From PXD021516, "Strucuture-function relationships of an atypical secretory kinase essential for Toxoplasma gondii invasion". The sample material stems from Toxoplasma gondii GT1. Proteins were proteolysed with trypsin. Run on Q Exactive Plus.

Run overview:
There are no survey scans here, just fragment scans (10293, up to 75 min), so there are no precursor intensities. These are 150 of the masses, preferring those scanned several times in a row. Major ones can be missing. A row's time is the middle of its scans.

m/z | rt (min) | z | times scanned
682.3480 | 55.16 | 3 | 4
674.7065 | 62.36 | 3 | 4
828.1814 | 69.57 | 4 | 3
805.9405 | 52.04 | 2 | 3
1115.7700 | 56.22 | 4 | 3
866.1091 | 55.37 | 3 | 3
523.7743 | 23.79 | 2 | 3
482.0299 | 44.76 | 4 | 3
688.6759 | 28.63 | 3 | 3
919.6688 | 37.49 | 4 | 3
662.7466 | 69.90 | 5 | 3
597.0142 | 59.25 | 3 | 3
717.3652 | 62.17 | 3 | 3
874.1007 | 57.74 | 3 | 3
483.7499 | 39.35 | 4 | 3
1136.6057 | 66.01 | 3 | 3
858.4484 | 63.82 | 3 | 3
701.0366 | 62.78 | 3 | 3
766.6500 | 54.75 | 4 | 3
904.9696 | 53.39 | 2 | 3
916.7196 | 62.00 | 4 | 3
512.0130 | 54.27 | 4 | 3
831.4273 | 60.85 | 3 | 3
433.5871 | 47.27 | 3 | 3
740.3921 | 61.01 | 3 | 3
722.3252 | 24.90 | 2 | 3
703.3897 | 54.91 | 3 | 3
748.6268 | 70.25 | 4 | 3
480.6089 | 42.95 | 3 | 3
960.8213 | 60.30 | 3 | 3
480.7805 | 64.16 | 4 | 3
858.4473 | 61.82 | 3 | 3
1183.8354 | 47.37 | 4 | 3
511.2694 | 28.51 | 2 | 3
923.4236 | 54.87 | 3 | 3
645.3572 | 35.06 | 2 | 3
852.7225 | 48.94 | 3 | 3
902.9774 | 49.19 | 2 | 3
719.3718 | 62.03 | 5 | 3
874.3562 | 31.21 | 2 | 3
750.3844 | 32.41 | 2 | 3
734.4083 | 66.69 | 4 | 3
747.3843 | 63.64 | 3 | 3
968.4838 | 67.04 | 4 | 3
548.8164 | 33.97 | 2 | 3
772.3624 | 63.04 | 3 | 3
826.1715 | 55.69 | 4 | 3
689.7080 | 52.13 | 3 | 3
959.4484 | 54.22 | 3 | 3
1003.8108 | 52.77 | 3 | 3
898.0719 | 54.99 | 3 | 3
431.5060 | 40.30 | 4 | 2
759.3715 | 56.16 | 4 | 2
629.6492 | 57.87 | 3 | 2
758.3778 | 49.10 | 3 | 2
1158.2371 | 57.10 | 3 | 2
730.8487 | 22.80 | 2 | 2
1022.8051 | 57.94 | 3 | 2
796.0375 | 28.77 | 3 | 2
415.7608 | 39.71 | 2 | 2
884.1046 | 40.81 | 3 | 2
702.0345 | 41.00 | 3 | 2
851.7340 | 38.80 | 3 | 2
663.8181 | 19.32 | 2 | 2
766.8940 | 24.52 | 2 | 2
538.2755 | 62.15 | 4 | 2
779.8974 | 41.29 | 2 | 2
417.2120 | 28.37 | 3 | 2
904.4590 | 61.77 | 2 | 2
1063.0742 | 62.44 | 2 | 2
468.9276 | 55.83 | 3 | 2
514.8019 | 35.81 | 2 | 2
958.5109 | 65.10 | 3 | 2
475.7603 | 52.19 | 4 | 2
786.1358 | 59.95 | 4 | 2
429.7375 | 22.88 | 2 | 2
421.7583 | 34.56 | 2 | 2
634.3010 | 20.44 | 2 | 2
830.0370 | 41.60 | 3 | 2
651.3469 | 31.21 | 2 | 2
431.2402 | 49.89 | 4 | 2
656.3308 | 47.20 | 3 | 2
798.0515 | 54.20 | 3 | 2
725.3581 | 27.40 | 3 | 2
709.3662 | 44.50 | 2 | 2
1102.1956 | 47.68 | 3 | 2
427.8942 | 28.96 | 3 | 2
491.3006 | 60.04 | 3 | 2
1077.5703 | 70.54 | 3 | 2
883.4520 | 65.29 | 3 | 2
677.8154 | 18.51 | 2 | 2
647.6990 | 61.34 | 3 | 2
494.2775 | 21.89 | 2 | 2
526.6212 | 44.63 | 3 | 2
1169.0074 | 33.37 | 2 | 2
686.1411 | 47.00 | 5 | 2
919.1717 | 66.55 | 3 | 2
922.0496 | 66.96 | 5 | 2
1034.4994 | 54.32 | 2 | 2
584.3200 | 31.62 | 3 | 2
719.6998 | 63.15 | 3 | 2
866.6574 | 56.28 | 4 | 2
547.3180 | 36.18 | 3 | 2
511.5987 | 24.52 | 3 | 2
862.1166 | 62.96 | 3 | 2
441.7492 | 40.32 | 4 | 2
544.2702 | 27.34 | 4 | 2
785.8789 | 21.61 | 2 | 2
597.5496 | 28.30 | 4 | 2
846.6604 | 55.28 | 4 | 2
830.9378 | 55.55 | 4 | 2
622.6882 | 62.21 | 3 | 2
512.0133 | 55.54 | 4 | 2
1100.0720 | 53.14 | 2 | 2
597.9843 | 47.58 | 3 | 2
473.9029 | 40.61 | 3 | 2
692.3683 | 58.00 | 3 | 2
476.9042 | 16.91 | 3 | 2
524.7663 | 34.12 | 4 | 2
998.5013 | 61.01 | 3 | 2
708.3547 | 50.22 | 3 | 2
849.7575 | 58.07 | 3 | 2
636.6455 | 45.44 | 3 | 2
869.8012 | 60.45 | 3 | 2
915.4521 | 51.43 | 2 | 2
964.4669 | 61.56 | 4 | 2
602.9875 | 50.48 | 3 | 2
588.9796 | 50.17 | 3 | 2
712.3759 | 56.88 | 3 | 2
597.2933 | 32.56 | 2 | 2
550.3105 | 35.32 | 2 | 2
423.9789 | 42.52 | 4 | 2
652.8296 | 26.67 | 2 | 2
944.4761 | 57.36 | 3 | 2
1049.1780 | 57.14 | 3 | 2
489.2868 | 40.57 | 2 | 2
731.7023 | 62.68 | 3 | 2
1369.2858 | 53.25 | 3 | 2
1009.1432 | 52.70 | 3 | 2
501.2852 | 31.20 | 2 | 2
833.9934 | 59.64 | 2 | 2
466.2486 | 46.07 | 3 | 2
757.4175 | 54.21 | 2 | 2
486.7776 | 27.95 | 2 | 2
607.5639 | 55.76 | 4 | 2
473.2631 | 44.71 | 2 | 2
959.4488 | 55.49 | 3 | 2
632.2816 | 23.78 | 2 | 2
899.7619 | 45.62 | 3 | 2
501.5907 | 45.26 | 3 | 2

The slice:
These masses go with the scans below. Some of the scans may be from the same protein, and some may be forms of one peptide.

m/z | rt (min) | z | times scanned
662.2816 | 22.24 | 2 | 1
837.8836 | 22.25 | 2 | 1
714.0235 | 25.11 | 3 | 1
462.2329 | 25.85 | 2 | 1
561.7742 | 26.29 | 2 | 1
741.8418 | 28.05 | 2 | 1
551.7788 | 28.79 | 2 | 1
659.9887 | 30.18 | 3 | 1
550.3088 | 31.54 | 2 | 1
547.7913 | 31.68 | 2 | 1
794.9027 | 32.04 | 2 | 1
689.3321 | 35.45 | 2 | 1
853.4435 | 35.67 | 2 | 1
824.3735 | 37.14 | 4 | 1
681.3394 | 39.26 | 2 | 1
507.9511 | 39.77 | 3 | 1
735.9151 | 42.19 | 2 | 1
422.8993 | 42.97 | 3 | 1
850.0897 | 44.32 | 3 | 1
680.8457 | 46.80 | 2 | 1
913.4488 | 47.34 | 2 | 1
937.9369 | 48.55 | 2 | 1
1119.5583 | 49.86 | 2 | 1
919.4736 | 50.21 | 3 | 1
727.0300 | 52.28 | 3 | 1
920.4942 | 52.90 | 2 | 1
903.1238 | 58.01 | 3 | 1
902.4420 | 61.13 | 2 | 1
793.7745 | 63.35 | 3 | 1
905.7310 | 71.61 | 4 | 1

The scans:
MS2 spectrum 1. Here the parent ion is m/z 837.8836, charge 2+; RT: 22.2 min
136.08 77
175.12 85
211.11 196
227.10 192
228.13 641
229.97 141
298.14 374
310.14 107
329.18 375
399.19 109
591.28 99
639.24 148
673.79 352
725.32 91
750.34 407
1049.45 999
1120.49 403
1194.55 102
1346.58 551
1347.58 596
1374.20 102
What it could be:
1. VQTPEAPSDGQSESSR: 90%
Protein: Ras family protein (TGGT1_249170, S7V0C3)
Annotation:
175.12	y1
750.34	y7
1049.45	y10
1120.49	y11
1346.58	y13
673.79	y13 2+
228.13	b2
329.18	b3
211.11	b2-NH3
227.10	internal-PE
298.14	internal-PEA
399.19	internal-TPEA
1347.58	y13 isotope

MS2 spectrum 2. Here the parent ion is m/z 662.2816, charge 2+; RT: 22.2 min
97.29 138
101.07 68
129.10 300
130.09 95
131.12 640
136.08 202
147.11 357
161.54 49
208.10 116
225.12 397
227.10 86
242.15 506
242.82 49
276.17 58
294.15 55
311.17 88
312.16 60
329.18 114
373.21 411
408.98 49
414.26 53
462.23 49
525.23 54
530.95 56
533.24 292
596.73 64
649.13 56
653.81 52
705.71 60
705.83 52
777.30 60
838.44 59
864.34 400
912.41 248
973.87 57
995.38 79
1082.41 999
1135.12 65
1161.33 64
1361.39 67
What it could be:
1. LQSMSEDC[Carbamidomethyl]PEK: 99%
Protein: Signal recognition particle subunit SRP72 (TGGT1_275802, S7UNG8)
Annotation:
147.11	y1
373.21	y3
533.24	y4
777.30	y6
864.34	y7
995.38	y8
1082.41	y9
242.15	b2
329.18	b3
129.10	y1-H2O
130.09	y1-NH3
596.73	y10-H2O 2+
225.12	b2-NH3
311.17	b3-H2O
312.16	b3-NH3
227.10	internal-PE
101.07	Imm-Q

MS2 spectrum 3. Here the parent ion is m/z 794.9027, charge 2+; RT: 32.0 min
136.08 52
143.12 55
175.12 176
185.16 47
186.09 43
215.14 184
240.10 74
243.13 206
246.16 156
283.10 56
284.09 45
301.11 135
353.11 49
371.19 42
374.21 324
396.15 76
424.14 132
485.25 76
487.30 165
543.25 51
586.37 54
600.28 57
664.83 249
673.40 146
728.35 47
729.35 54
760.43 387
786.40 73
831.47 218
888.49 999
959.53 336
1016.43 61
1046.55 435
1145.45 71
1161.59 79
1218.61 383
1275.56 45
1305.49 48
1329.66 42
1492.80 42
What it could be:
1. LEQGDSAGASSVLGAAR: 99%
Protein: Signal recognition particle subunit SRP72 (TGGT1_275802, S7UNG8)
Annotation:
175.12	y1
246.16	y2
374.21	y4
487.30	y5
586.37	y6
673.40	y7
760.43	y8
831.47	y9
888.49	y10
959.53	y11
1046.55	y12
1161.59	y13
1218.61	y14
243.13	b2
371.19	b3
543.25	b5
664.83	y15-H2O 2+
729.35	y16-H2O 2+
215.14	a2
186.09	internal-QG
301.11	internal-QGD

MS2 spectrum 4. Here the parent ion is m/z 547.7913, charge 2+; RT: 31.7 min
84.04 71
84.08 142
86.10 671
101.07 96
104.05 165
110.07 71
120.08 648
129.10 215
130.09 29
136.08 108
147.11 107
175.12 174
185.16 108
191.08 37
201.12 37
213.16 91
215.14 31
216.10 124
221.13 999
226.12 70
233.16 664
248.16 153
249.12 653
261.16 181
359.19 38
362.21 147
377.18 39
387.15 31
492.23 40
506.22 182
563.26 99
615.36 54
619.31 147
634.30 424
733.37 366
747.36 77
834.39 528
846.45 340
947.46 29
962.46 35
What it could be:
1. TFIVAADETK: 99%
Protein: ribose-5-phosphate isomerase (TGGT1_239310, S7US48)
Annotation:
147.11	y1
248.16	y2
492.23	y4
563.26	y5
634.30	y6
733.37	y7
846.45	y8
249.12	b2
362.21	b3
129.10	y1-H2O
130.09	y1-NH3
359.19	y3-H2O
221.13	a2
185.16	internal-IV-CO
213.16	internal-IV
233.16	internal-FI-CO
261.16	internal-FI
84.04	Imm-E-H2O
84.08	Imm-K-NH3
86.10	Imm-L/I
120.08	Imm-F

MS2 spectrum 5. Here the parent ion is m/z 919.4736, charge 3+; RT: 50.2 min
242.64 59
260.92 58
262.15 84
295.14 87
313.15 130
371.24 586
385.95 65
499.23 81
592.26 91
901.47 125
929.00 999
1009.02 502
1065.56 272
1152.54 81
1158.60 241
What it could be:
1. GAPSQWIC[Carbamidomethyl]PPPEMRPPGTVLVDPVR: 90%
Protein: Putative alpha-glucan water dikinase 1 (TGGT1_214260, S7UQ91)
Annotation:
371.24	y3
929.00	y17 2+
1009.02	y18 2+
1065.56	y19 2+
1158.60	y20 2+
313.15	b4
295.14	b4-H2O
499.23	internal-PSQW

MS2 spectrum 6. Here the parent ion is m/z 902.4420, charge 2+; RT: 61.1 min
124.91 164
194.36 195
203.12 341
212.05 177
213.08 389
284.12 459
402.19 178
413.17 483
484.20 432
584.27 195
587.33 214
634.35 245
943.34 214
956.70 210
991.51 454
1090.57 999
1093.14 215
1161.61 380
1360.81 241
What it could be:
1. MVPDAEAVC[Carbamidomethyl]IMVEALR: 60%
2. other: 40%
Protein: Histidine--tRNA ligase, cytoplasmic (TGGT1_280600, S7W2N3), if the peptide is right
Annotation:
991.51	y8
1090.57	y9
1161.61	y10
203.12	a2
284.12	internal-PDA
413.17	internal-PDAE
484.20	internal-PDAEA

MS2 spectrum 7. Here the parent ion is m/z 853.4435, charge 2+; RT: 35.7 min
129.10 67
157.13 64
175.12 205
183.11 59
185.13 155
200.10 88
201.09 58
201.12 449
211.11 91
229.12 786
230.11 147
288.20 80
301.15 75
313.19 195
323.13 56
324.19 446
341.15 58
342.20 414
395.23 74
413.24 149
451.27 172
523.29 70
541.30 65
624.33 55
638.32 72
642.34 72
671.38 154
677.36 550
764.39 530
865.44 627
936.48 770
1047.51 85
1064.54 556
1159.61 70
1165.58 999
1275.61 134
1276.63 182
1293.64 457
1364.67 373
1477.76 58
What it could be:
1. EVLAQTQATSPEYLR: 99%
Protein: Signal recognition particle subunit SRP72 (TGGT1_275802, S7UNG8)
Annotation:
175.12	y1
288.20	y2
451.27	y3
677.36	y5
764.39	y6
865.44	y7
936.48	y8
1064.54	y9
1165.58	y10
1293.64	y11
1364.67	y12
1477.76	y13
229.12	b2
342.20	b3
413.24	b4
541.30	b5
642.34	b6
1047.51	y9-NH3
1275.61	y11-H2O
1276.63	y11-NH3
638.32	y11-H2O 2+
211.11	b2-H2O
324.19	b3-H2O
395.23	b4-H2O
523.29	b5-H2O
624.33	b6-H2O
201.12	a2
157.13	internal-LA-CO
185.13	internal-LA
200.10	internal-AQ
230.11	internal-QT
301.15	internal-AQT
313.19	internal-LAQ

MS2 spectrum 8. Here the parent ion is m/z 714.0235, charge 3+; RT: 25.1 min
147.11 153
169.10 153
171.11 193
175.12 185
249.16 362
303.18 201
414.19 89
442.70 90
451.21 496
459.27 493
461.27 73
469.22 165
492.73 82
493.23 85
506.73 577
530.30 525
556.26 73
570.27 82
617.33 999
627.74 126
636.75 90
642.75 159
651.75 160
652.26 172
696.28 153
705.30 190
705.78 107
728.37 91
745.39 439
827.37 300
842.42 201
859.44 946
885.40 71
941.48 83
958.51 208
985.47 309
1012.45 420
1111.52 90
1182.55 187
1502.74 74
What it could be:
1. AVPAYHTAGEGQVNQSAGVQR: 90%
Protein: Uncharacterized protein (TGGT1_265260, S7VWA4)
Annotation:
175.12	y1
303.18	y2
459.27	y4
530.30	y5
617.33	y6
745.39	y7
859.44	y8
958.51	y9
985.47	y19 2+
171.11	b2
1182.55	b12
728.37	y7-NH3
941.48	y9-NH3
169.10	internal-PA
469.22	internal-PAYH
570.27	internal-PAYHT

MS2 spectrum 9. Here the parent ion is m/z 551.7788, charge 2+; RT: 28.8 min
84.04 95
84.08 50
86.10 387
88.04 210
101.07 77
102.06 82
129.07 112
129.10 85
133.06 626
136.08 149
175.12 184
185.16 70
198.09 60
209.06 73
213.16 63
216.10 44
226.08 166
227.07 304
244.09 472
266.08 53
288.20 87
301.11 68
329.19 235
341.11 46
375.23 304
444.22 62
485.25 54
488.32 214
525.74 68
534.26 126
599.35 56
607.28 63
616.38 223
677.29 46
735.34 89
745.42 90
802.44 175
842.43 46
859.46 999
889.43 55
What it could be:
1. DQGGEQLSLR: 99%
Protein: Histidine--tRNA ligase, cytoplasmic (TGGT1_280600, S7W2N3)
Annotation:
175.12	y1
288.20	y2
375.23	y3
488.32	y4
616.38	y5
745.42	y6
802.44	y7
859.46	y8
244.09	b2
301.11	b3
599.35	y5-NH3
842.43	y8-NH3
485.25	y9-H2O 2+
226.08	b2-H2O
227.07	b2-NH3
341.11	b4-NH3
88.04	a1
216.10	a2
84.04	Imm-E-H2O
86.10	Imm-L/I
101.07	Imm-Q
102.06	Imm-E

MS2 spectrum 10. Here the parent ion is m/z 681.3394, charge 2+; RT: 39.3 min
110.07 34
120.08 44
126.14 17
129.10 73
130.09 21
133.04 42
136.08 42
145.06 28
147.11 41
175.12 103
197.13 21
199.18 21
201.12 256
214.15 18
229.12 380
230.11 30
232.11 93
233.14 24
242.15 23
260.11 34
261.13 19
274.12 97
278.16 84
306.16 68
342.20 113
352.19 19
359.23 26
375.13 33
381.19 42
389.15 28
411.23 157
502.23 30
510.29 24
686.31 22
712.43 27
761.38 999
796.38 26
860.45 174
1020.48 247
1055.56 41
What it could be:
1. DLLC[Carbamidomethyl]VPTSEATR: 90%
Protein: ribose-5-phosphate isomerase (TGGT1_239310, S7US48)
Annotation:
175.12	y1
761.38	y7
381.19	y7 2+
860.45	y8
1020.48	y9
229.12	b2
342.20	b3
502.23	b4
201.12	a2
197.13	internal-VP
232.11	internal-C[Carbamidomethyl]V-CO
260.11	internal-C[Carbamidomethyl]V
274.12	internal-LC[Carbamidomethyl]
133.04	Imm-C(cam)

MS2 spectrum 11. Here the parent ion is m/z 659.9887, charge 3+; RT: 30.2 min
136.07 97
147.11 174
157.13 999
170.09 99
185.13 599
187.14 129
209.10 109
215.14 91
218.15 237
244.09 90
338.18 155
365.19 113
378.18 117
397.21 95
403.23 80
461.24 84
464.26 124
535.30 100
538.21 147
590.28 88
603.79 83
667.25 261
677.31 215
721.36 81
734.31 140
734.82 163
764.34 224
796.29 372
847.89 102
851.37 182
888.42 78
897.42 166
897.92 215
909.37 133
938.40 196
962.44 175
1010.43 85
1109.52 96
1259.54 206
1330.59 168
What it could be:
1. ALVGAVHASSFSSSSEQDAK: 99%
Protein: Signal recognition particle subunit SRP72 (TGGT1_275802, S7UNG8)
Annotation:
147.11	y1
218.15	y2
461.24	y4
590.28	y5
677.31	y6
764.34	y7
851.37	y8
938.40	y9
1259.54	y12
734.31	y14 2+
847.89	y17 2+
897.42	y18 2+
185.13	b2
888.42	y18-H2O 2+
157.13	a2
209.10	internal-HA
244.09	internal-QD
365.19	internal-GAVH
897.92	y18 2+ isotope

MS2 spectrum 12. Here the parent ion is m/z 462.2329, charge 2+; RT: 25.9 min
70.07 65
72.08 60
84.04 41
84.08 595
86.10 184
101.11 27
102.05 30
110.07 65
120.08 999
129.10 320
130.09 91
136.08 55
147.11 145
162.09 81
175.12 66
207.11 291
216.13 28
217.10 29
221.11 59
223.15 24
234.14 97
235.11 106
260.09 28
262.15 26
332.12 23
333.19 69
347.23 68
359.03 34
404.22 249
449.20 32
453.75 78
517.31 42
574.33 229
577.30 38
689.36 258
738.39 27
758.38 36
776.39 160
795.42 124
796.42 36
What it could be:
1. FSDGLAASR: 99%
Protein: Histidine--tRNA ligase, cytoplasmic (TGGT1_280600, S7W2N3)
Annotation:
175.12	y1
262.15	y2
333.19	y3
404.22	y4
517.31	y5
574.33	y6
689.36	y7
776.39	y8
235.11	b2
758.38	y8-H2O
217.10	b2-H2O
332.12	b3-H2O
207.11	a2
260.09	internal-SDG
86.10	Imm-L/I
120.08	Imm-F

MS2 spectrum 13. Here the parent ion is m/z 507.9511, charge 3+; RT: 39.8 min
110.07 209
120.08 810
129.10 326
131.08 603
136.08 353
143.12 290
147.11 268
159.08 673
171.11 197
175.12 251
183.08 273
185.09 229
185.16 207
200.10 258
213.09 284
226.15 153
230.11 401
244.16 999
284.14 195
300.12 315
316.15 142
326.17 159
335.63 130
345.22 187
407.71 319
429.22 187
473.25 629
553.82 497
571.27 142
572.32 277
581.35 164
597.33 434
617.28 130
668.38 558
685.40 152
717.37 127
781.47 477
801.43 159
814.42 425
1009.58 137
What it could be:
1. SAAVSPDILSHVAVR: 99%
Protein: Putative alpha-glucan water dikinase 1 (TGGT1_214260, S7UQ91)
Annotation:
175.12	y1
345.22	y3
581.35	y5
668.38	y6
781.47	y7
1009.58	y9
553.82	y10 2+
597.33	y11 2+
159.08	b2
230.11	b3
131.08	a2
300.12	internal-SPD
326.17	internal-PDI
110.07	Imm-H

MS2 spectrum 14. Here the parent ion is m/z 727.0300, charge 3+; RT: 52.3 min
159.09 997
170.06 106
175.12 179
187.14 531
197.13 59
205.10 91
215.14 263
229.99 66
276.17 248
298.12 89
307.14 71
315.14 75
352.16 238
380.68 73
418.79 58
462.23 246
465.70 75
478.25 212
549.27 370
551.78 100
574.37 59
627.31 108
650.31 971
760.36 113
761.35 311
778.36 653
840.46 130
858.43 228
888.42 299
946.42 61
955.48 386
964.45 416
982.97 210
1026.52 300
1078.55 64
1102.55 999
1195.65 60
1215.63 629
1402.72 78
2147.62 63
What it could be:
1. TLGDRPSLFDLWQTSGETR: 80%
2. TLGDRPSLDFLWQTSGETR: 15%
Protein: Putative alpha-glucan water dikinase 1 (TGGT1_214260, S7UQ91), if the peptide is right
Annotation for the leading candidate:
175.12	y1
276.17	y2
462.23	y4
549.27	y5
650.31	y6
778.36	y7
964.45	y8
982.97	y17 2+
215.14	b2
840.46	b8
1102.55	b10
551.78	b10 2+
1215.63	b11
760.36	y7-H2O
380.68	y7-H2O 2+
946.42	y8-H2O
197.13	b2-H2O
187.14	a2
315.14	internal-WQ
159.09	Imm-W

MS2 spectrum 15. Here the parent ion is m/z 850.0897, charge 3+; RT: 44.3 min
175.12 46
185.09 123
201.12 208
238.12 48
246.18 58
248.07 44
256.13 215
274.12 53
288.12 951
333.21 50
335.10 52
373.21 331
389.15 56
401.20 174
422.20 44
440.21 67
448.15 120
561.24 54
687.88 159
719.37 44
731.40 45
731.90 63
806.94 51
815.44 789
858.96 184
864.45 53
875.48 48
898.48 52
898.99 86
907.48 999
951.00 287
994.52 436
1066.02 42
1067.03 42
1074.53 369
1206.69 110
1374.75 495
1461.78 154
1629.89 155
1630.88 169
What it could be:
1. TADIC[Carbamidomethyl]SSPSPASPAALFRPSAMSVK: 99%
Protein: Histidine--tRNA ligase, cytoplasmic (TGGT1_280600, S7W2N3)
Annotation:
246.18	y2
333.21	y3
719.37	y7
875.48	y8
1374.75	y13
687.88	y13 2+
1461.78	y14
731.40	y14 2+
1629.89	y16
815.44	y16 2+
858.96	y17 2+
907.48	y18 2+
951.00	y19 2+
994.52	y20 2+
1074.53	y21 2+
288.12	b3
401.20	b4
561.24	b5
898.48	y18-H2O 2+
1066.02	y21-NH3 2+
373.21	a4
185.09	internal-SP
238.12	internal-SPA-H2O
248.07	internal-C[Carbamidomethyl]S
256.13	internal-SPA
274.12	internal-IC[Carbamidomethyl]
335.10	internal-C[Carbamidomethyl]SS
389.15	internal-DIC[Carbamidomethyl]
440.21	internal-PSPAS

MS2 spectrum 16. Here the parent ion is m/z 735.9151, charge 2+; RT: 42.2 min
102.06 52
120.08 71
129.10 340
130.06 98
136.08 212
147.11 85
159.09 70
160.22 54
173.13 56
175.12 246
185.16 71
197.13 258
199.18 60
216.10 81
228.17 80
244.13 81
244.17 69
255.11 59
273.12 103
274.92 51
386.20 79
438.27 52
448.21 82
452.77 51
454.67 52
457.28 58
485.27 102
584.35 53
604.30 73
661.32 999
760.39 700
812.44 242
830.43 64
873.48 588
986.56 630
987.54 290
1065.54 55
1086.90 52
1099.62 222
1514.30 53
What it could be:
1. VGSQLLLVGGVGSER: 99%
Protein: Ras family protein (TGGT1_249170, S7V0C3)
Annotation:
175.12	y1
448.21	y4
604.30	y6
661.32	y7
760.39	y8
873.48	y9
986.56	y10
244.13	b3
485.27	b5
129.10	a2
457.28	a5
216.10	internal-SQ
255.11	internal-GSQ-H2O
273.12	internal-GSQ
386.20	internal-GSQL
102.06	Imm-E

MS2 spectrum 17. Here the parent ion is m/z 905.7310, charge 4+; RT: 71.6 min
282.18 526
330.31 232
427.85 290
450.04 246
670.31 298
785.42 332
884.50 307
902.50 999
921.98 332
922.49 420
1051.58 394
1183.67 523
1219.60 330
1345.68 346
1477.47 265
What it could be:
1. HPLPLASSVPLAPFSTYPSALQYMLNGAVEHLAK: 60%
2. other: 40%
Protein: Histidine--tRNA ligase, cytoplasmic (TGGT1_280600, S7W2N3), if the peptide is right
Annotation:
1051.58	y10
1345.68	y12
902.50	b9
1183.67	b12
785.42	b8-H2O
884.50	b9-H2O
282.18	internal-PLA

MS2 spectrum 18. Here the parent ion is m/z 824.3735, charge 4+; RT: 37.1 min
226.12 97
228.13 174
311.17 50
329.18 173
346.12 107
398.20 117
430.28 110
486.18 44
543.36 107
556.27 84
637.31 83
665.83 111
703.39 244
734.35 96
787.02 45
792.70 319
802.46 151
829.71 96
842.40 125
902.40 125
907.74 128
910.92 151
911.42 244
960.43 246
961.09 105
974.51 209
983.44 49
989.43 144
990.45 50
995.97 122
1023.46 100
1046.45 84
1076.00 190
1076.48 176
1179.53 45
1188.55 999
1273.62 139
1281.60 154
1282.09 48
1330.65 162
What it could be:
1. GGLTSGTC[Carbamidomethyl]GQPQC[Carbamidomethyl]AVHSEHGPSDGDVC[Carbamidomethyl]LAALR: 99%
Protein: Histidine--tRNA ligase, cytoplasmic (TGGT1_280600, S7W2N3)
Annotation:
430.28	y4
543.36	y5
703.39	y6
802.46	y7
974.51	y9
1273.62	y12
637.31	y12 2+
1330.65	y13
665.83	y13 2+
734.35	y14 2+
842.40	y16 2+
910.92	y17 2+
995.97	y19 2+
1076.00	y20 2+
1188.55	y22 2+
792.70	y22 3+
907.74	y25 3+
960.43	y27 3+
989.43	y28 3+
228.13	b3
329.18	b4
1179.53	y22-H2O 2+
311.17	b4-H2O
398.20	b5-H2O
556.27	b7-H2O
226.12	internal-QP
346.12	internal-C[Carbamidomethyl]GQ
911.42	y17 2+ isotope

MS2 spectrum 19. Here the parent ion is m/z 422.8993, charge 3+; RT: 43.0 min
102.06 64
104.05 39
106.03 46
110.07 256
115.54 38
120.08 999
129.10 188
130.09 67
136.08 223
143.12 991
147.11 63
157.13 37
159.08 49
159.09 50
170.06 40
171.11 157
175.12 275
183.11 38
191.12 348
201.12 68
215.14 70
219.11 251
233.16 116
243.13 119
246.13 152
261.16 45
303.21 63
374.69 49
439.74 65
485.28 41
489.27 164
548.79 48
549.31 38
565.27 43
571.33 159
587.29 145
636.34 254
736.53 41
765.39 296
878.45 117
What it could be:
1. GIAFIEFADRK: 99%
Protein: FHA domain-containing protein (TGGT1_267600, S7VQ61)
Annotation:
147.11	y1
303.21	y2
489.27	y4
636.34	y5
765.39	y6
439.74	y7 2+
548.79	y9 2+
171.11	b2
129.10	y1-H2O
130.09	y1-NH3
143.12	a2
191.12	internal-AF-CO
215.14	internal-IE-CO
219.11	internal-AF
233.16	internal-FI-CO
243.13	internal-IE
261.16	internal-FI
102.06	Imm-E
120.08	Imm-F

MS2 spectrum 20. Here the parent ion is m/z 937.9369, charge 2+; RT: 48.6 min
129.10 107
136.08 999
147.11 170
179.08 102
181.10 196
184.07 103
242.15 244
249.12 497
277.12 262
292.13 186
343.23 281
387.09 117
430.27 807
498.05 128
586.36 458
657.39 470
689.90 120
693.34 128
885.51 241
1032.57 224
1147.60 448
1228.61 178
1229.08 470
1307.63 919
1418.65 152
What it could be:
1. EFYQC[Carbamidomethyl]DFDIAGVSPVK: 99%
Protein: Histidine--tRNA ligase, cytoplasmic (TGGT1_280600, S7W2N3)
Annotation:
147.11	y1
343.23	y3
430.27	y4
586.36	y6
657.39	y7
885.51	y9
1032.57	y10
1147.60	y11
1307.63	y12
277.12	b2
129.10	y1-H2O
1418.65	y13-NH3
249.12	a2
242.15	internal-IAG
292.13	internal-YQ
136.08	Imm-Y

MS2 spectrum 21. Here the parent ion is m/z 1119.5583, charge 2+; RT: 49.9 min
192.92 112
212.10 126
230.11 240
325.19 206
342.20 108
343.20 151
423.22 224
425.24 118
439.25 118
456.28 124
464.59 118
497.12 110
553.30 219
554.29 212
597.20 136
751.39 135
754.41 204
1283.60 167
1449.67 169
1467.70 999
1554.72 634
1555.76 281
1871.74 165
What it could be:
1. QTLLDLSPSSGTSEASQIFEK: 90%
Protein: Putative alpha-glucan water dikinase 1 (TGGT1_214260, S7UQ91)
Annotation:
423.22	y3
751.39	y6
1283.60	y12
1467.70	y14
1554.72	y15
230.11	b2
343.20	b3
456.28	b4
1449.67	y14-H2O
212.10	b2-H2O
325.19	b3-H2O
439.25	b4-NH3
553.30	b5-H2O
554.29	b5-NH3
342.20	internal-LLD

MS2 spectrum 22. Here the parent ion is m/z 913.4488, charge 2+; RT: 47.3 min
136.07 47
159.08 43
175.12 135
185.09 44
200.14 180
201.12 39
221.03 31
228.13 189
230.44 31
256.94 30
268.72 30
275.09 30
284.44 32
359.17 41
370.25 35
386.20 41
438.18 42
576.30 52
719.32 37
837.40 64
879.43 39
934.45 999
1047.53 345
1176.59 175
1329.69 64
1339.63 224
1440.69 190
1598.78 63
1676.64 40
What it could be:
1. NLGTTYELPFNAAC[Carbamidomethyl]VR: 99%
Protein: Signal recognition particle subunit SRP72 (TGGT1_275802, S7UNG8)
Annotation:
175.12	y1
576.30	y5
837.40	y7
934.45	y8
1047.53	y9
1176.59	y10
1339.63	y11
1440.69	y12
1598.78	y14
228.13	b2
386.20	b4
200.14	a2
159.08	internal-GT
359.17	internal-PFN
136.07	Imm-Y

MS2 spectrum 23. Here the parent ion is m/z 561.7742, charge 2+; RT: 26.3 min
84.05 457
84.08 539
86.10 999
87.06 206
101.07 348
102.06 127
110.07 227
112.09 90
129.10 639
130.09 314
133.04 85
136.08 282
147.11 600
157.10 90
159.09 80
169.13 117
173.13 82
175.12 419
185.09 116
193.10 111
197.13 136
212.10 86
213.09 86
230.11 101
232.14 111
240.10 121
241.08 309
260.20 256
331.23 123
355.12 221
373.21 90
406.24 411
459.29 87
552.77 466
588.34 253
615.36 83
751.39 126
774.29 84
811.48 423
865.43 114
What it could be:
1. QENYEQALK: 99%
Protein: Signal recognition particle subunit SRP72 (TGGT1_275802, S7UNG8)
Annotation:
147.11	y1
260.20	y2
331.23	y3
459.29	y4
588.34	y5
751.39	y6
865.43	y7
129.10	y1-H2O
130.09	y1-NH3
240.10	b2-H2O
241.08	b2-NH3
355.12	b3-NH3
101.07	a1
230.11	a2
552.77	prec-H2O 2+
84.05	Imm-E-H2O
84.08	Imm-K-NH3
86.10	Imm-L/I
87.06	Imm-N
102.06	Imm-E
136.08	Imm-Y

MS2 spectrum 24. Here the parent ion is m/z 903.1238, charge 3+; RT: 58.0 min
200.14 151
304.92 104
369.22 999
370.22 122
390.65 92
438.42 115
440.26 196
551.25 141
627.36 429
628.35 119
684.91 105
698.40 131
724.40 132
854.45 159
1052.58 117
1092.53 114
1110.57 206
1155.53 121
What it could be:
1. EAQQESDSLLAALLQQEEAAAAAPPR: 60%
2. other: 40%
Protein: Uncharacterized protein (TGGT1_265260, S7VWA4), if the peptide is right
Annotation:
369.22	y3
440.26	y4
724.40	y8
1110.57	y11
1092.53	y11-H2O
1155.53	b11-NH3

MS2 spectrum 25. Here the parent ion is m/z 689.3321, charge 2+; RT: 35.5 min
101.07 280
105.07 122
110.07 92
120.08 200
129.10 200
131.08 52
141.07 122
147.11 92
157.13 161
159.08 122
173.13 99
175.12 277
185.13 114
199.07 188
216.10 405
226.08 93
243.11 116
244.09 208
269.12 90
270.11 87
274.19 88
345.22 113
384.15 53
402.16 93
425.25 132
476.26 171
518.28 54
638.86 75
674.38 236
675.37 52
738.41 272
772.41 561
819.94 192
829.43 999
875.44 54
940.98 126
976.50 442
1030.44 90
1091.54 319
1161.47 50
What it could be:
1. GTQDFGPAQMAVR: 99%
Protein: Histidine--tRNA ligase, cytoplasmic (TGGT1_280600, S7W2N3)
Annotation:
175.12	y1
274.19	y2
345.22	y3
476.26	y4
772.41	y7
829.43	y8
976.50	y9
1091.54	y10
159.08	b2
402.16	b4
141.07	b2-H2O
269.12	b3-H2O
270.11	b3-NH3
384.15	b4-H2O
131.08	a2
216.10	internal-QD-CO
244.09	internal-QD
101.07	Imm-Q
120.08	Imm-F

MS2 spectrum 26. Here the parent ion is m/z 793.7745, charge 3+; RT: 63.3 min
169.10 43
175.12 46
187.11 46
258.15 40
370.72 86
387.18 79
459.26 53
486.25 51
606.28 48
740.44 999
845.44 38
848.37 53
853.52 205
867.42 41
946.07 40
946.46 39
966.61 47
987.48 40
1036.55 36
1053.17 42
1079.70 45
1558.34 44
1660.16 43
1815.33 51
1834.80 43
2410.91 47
What it could be:
1. SVAEVNATC[Carbamidomethyl]PSLALLLPALGNLR: 90%
Protein: Histidine--tRNA ligase, cytoplasmic (TGGT1_280600, S7W2N3)
Annotation:
175.12	y1
459.26	y4
740.44	y7
370.72	y7 2+
853.52	y8
966.61	y9
187.11	b2
258.15	b3
387.18	b4
486.25	b5
169.10	b2-H2O

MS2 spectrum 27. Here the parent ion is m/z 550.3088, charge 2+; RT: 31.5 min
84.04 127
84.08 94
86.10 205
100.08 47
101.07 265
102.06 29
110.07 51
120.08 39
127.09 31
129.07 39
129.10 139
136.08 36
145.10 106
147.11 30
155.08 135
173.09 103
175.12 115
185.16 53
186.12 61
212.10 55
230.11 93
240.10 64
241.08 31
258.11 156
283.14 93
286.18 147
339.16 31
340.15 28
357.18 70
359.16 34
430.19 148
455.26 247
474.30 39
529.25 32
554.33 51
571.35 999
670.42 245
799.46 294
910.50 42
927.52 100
What it could be:
1. ATQEVPSLVR: 99%
Protein: Histidine--tRNA ligase, cytoplasmic (TGGT1_280600, S7W2N3)
Annotation:
175.12	y1
474.30	y4
571.35	y5
286.18	y5 2+
670.42	y6
799.46	y7
927.52	y8
173.09	b2
430.19	b4
554.33	y5-NH3
910.50	y8-NH3
455.26	y8-H2O 2+
155.08	b2-H2O
283.14	b3-H2O
145.10	a2
212.10	internal-TQ-H2O
230.11	internal-TQ
240.10	internal-QE-H2O
258.11	internal-QE
339.16	internal-QEV-H2O
357.18	internal-QEV
359.16	internal-TQE
84.04	Imm-E-H2O
86.10	Imm-L/I
101.07	Imm-Q
102.06	Imm-E

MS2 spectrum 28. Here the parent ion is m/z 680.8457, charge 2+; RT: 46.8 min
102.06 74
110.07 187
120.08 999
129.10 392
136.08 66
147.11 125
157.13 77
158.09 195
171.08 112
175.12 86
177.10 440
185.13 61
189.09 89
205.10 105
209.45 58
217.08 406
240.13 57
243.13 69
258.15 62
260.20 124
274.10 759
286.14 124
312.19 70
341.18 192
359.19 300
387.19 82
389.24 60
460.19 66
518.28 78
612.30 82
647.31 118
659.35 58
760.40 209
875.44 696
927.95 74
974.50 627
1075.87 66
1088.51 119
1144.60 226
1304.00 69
What it could be:
1. TDGLVDLEELEK: 99%
Protein: cysteine desulfurase (TGGT1_211090, S7UKQ3)
Annotation:
147.11	y1
389.24	y3
518.28	y4
647.31	y5
760.40	y6
875.44	y7
974.50	y8
1144.60	y10
217.08	b2
274.10	b3
387.19	b4
129.10	y1-H2O
258.15	y2-H2O
189.09	a2
359.19	a4
243.13	internal-LE
286.14	internal-DGL
102.06	Imm-E

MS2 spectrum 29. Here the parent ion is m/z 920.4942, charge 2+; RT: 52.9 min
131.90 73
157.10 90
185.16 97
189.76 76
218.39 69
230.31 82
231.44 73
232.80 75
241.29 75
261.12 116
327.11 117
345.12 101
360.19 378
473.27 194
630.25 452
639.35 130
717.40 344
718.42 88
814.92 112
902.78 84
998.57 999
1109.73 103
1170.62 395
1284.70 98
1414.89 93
What it could be:
1. VIPSC[Carbamidomethyl]LGDPLAPFVAQR: 90%
Protein: Uncharacterized protein (TGGT1_265260, S7VWA4)
Annotation:
473.27	y4
717.40	y6
998.57	y9
1170.62	y11
185.16	a2
327.11	internal-PSC[Carbamidomethyl]-H2O
345.12	internal-PSC[Carbamidomethyl]
630.25	internal-PSC[Carbamidomethyl]LGD

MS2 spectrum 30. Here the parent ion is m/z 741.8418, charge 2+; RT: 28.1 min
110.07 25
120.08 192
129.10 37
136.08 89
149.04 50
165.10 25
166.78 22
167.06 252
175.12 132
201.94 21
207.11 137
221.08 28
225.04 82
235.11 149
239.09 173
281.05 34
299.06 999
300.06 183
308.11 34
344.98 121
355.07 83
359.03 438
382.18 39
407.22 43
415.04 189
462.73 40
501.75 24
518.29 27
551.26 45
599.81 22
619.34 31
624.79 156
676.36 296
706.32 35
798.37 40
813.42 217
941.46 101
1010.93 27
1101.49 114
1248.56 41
What it could be:
1. AYFC[Carbamidomethyl]QHGTTLER: 99%
Protein: Histidine--tRNA ligase, cytoplasmic (TGGT1_280600, S7W2N3)
Annotation:
175.12	y1
518.29	y4
619.34	y5
676.36	y6
813.42	y7
407.22	y7 2+
941.46	y8
1101.49	y9
551.26	y9 2+
624.79	y10 2+
706.32	y11 2+
235.11	b2
382.18	b3
462.73	y8-NH3 2+
207.11	a2
110.07	Imm-H
120.08	Imm-F
136.08	Imm-Y

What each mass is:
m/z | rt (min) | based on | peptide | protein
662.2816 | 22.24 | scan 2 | LQSMSEDC[Carbamidomethyl]PEK | Signal recognition particle subunit SRP72 (S7UNG8)
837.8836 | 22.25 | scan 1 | VQTPEAPSDGQSESSR | Ras family protein (S7V0C3)
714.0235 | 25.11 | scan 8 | AVPAYHTAGEGQVNQSAGVQR | Uncharacterized protein (S7VWA4)
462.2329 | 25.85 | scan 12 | FSDGLAASR | Histidine--tRNA ligase, cytoplasmic (S7W2N3)
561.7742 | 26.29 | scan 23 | QENYEQALK | Signal recognition particle subunit SRP72 (S7UNG8)
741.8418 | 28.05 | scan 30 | AYFC[Carbamidomethyl]QHGTTLER | Histidine--tRNA ligase, cytoplasmic (S7W2N3)
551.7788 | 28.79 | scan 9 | DQGGEQLSLR | Histidine--tRNA ligase, cytoplasmic (S7W2N3)
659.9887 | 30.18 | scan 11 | ALVGAVHASSFSSSSEQDAK | Signal recognition particle subunit SRP72 (S7UNG8)
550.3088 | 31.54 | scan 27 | ATQEVPSLVR | Histidine--tRNA ligase, cytoplasmic (S7W2N3)
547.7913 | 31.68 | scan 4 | TFIVAADETK | ribose-5-phosphate isomerase (S7US48)
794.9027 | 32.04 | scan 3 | LEQGDSAGASSVLGAAR | Signal recognition particle subunit SRP72 (S7UNG8)
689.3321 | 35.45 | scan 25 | GTQDFGPAQMAVR | Histidine--tRNA ligase, cytoplasmic (S7W2N3)
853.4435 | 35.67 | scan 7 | EVLAQTQATSPEYLR | Signal recognition particle subunit SRP72 (S7UNG8)
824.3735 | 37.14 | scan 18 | GGLTSGTC[Carbamidomethyl]GQPQC[Carbamidomethyl]AVHSEHGPSDGDVC[Carbamidomethyl]LAALR | Histidine--tRNA ligase, cytoplasmic (S7W2N3)
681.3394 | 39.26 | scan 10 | DLLC[Carbamidomethyl]VPTSEATR | ribose-5-phosphate isomerase (S7US48)
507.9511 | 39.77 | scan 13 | SAAVSPDILSHVAVR | Putative alpha-glucan water dikinase 1 (S7UQ91)
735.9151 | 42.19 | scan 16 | VGSQLLLVGGVGSER | Ras family protein (S7V0C3)
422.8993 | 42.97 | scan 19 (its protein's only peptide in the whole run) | GIAFIEFADRK | FHA domain-containing protein (S7VQ61) (rests on one peptide)
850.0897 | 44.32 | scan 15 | TADIC[Carbamidomethyl]SSPSPASPAALFRPSAMSVK | Histidine--tRNA ligase, cytoplasmic (S7W2N3)
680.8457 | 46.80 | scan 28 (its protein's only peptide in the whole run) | TDGLVDLEELEK | cysteine desulfurase (S7UKQ3) (rests on one peptide)
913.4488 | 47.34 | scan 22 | NLGTTYELPFNAAC[Carbamidomethyl]VR | Signal recognition particle subunit SRP72 (S7UNG8)
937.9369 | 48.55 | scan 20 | EFYQC[Carbamidomethyl]DFDIAGVSPVK | Histidine--tRNA ligase, cytoplasmic (S7W2N3)
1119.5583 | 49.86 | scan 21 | QTLLDLSPSSGTSEASQIFEK | Putative alpha-glucan water dikinase 1 (S7UQ91)
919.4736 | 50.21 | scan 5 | GAPSQWIC[Carbamidomethyl]PPPEMRPPGTVLVDPVR | Putative alpha-glucan water dikinase 1 (S7UQ91)
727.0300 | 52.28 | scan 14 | TLGDRPSLFDLWQTSGETR (uncertain) | Putative alpha-glucan water dikinase 1 (S7UQ91), if the peptide is right
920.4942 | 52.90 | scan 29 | VIPSC[Carbamidomethyl]LGDPLAPFVAQR | Uncharacterized protein (S7VWA4)
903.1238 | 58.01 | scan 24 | EAQQESDSLLAALLQQEEAAAAAPPR (uncertain) | Uncharacterized protein (S7VWA4), if the peptide is right
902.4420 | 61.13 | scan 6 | MVPDAEAVC[Carbamidomethyl]IMVEALR (uncertain) | Histidine--tRNA ligase, cytoplasmic (S7W2N3), if the peptide is right
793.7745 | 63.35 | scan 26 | SVAEVNATC[Carbamidomethyl]PSLALLLPALGNLR | Histidine--tRNA ligase, cytoplasmic (S7W2N3)
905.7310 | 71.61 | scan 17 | HPLPLASSVPLAPFSTYPSALQYMLNGAVEHLAK (uncertain) | Histidine--tRNA ligase, cytoplasmic (S7W2N3), if the peptide is right

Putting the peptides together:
- Scans 1 and 16: 2 peptides of Ras family protein (TGGT1_249170, S7V0C3). These scans cover residues 41-55 and 429-444 of its 771 residues.
- Scans 2, 3, 7, 11, 22 and 23: 6 peptides of Signal recognition particle subunit SRP72 (TGGT1_275802, S7UNG8). These scans cover residues 31-39, 197-212, 449-465, 468-478 and 554-588 of its 731 residues.
- Scans 4 and 10: 2 peptides of ribose-5-phosphate isomerase (TGGT1_239310, S7US48). These scans cover residues 52-63 and 120-129 of its 259 residues.
- Scans 5, 13 and 21: 3 peptides of Putative alpha-glucan water dikinase 1 (TGGT1_214260, S7UQ91). These scans cover residues 533-557, 1231-1245 and 1433-1453 of its 1715 residues. Scan 14 may belong here too.
- Scans 8 and 29: 2 peptides of Uncharacterized protein (TGGT1_265260, S7VWA4). These scans cover residues 280-317 of its 459 residues. Scan 24 may belong here too.
- Scans 9, 12, 15, 18, 20, 25, 26, 27 and 30: 9 peptides of Histidine--tRNA ligase, cytoplasmic (TGGT1_280600, S7W2N3). These scans cover residues 385-407, 456-480, 563-571, 661-692, 746-758, 804-813, 855-870, 1104-1113 and 1224-1235 of its 1252 residues. Scans 6 and 17 may belong here too.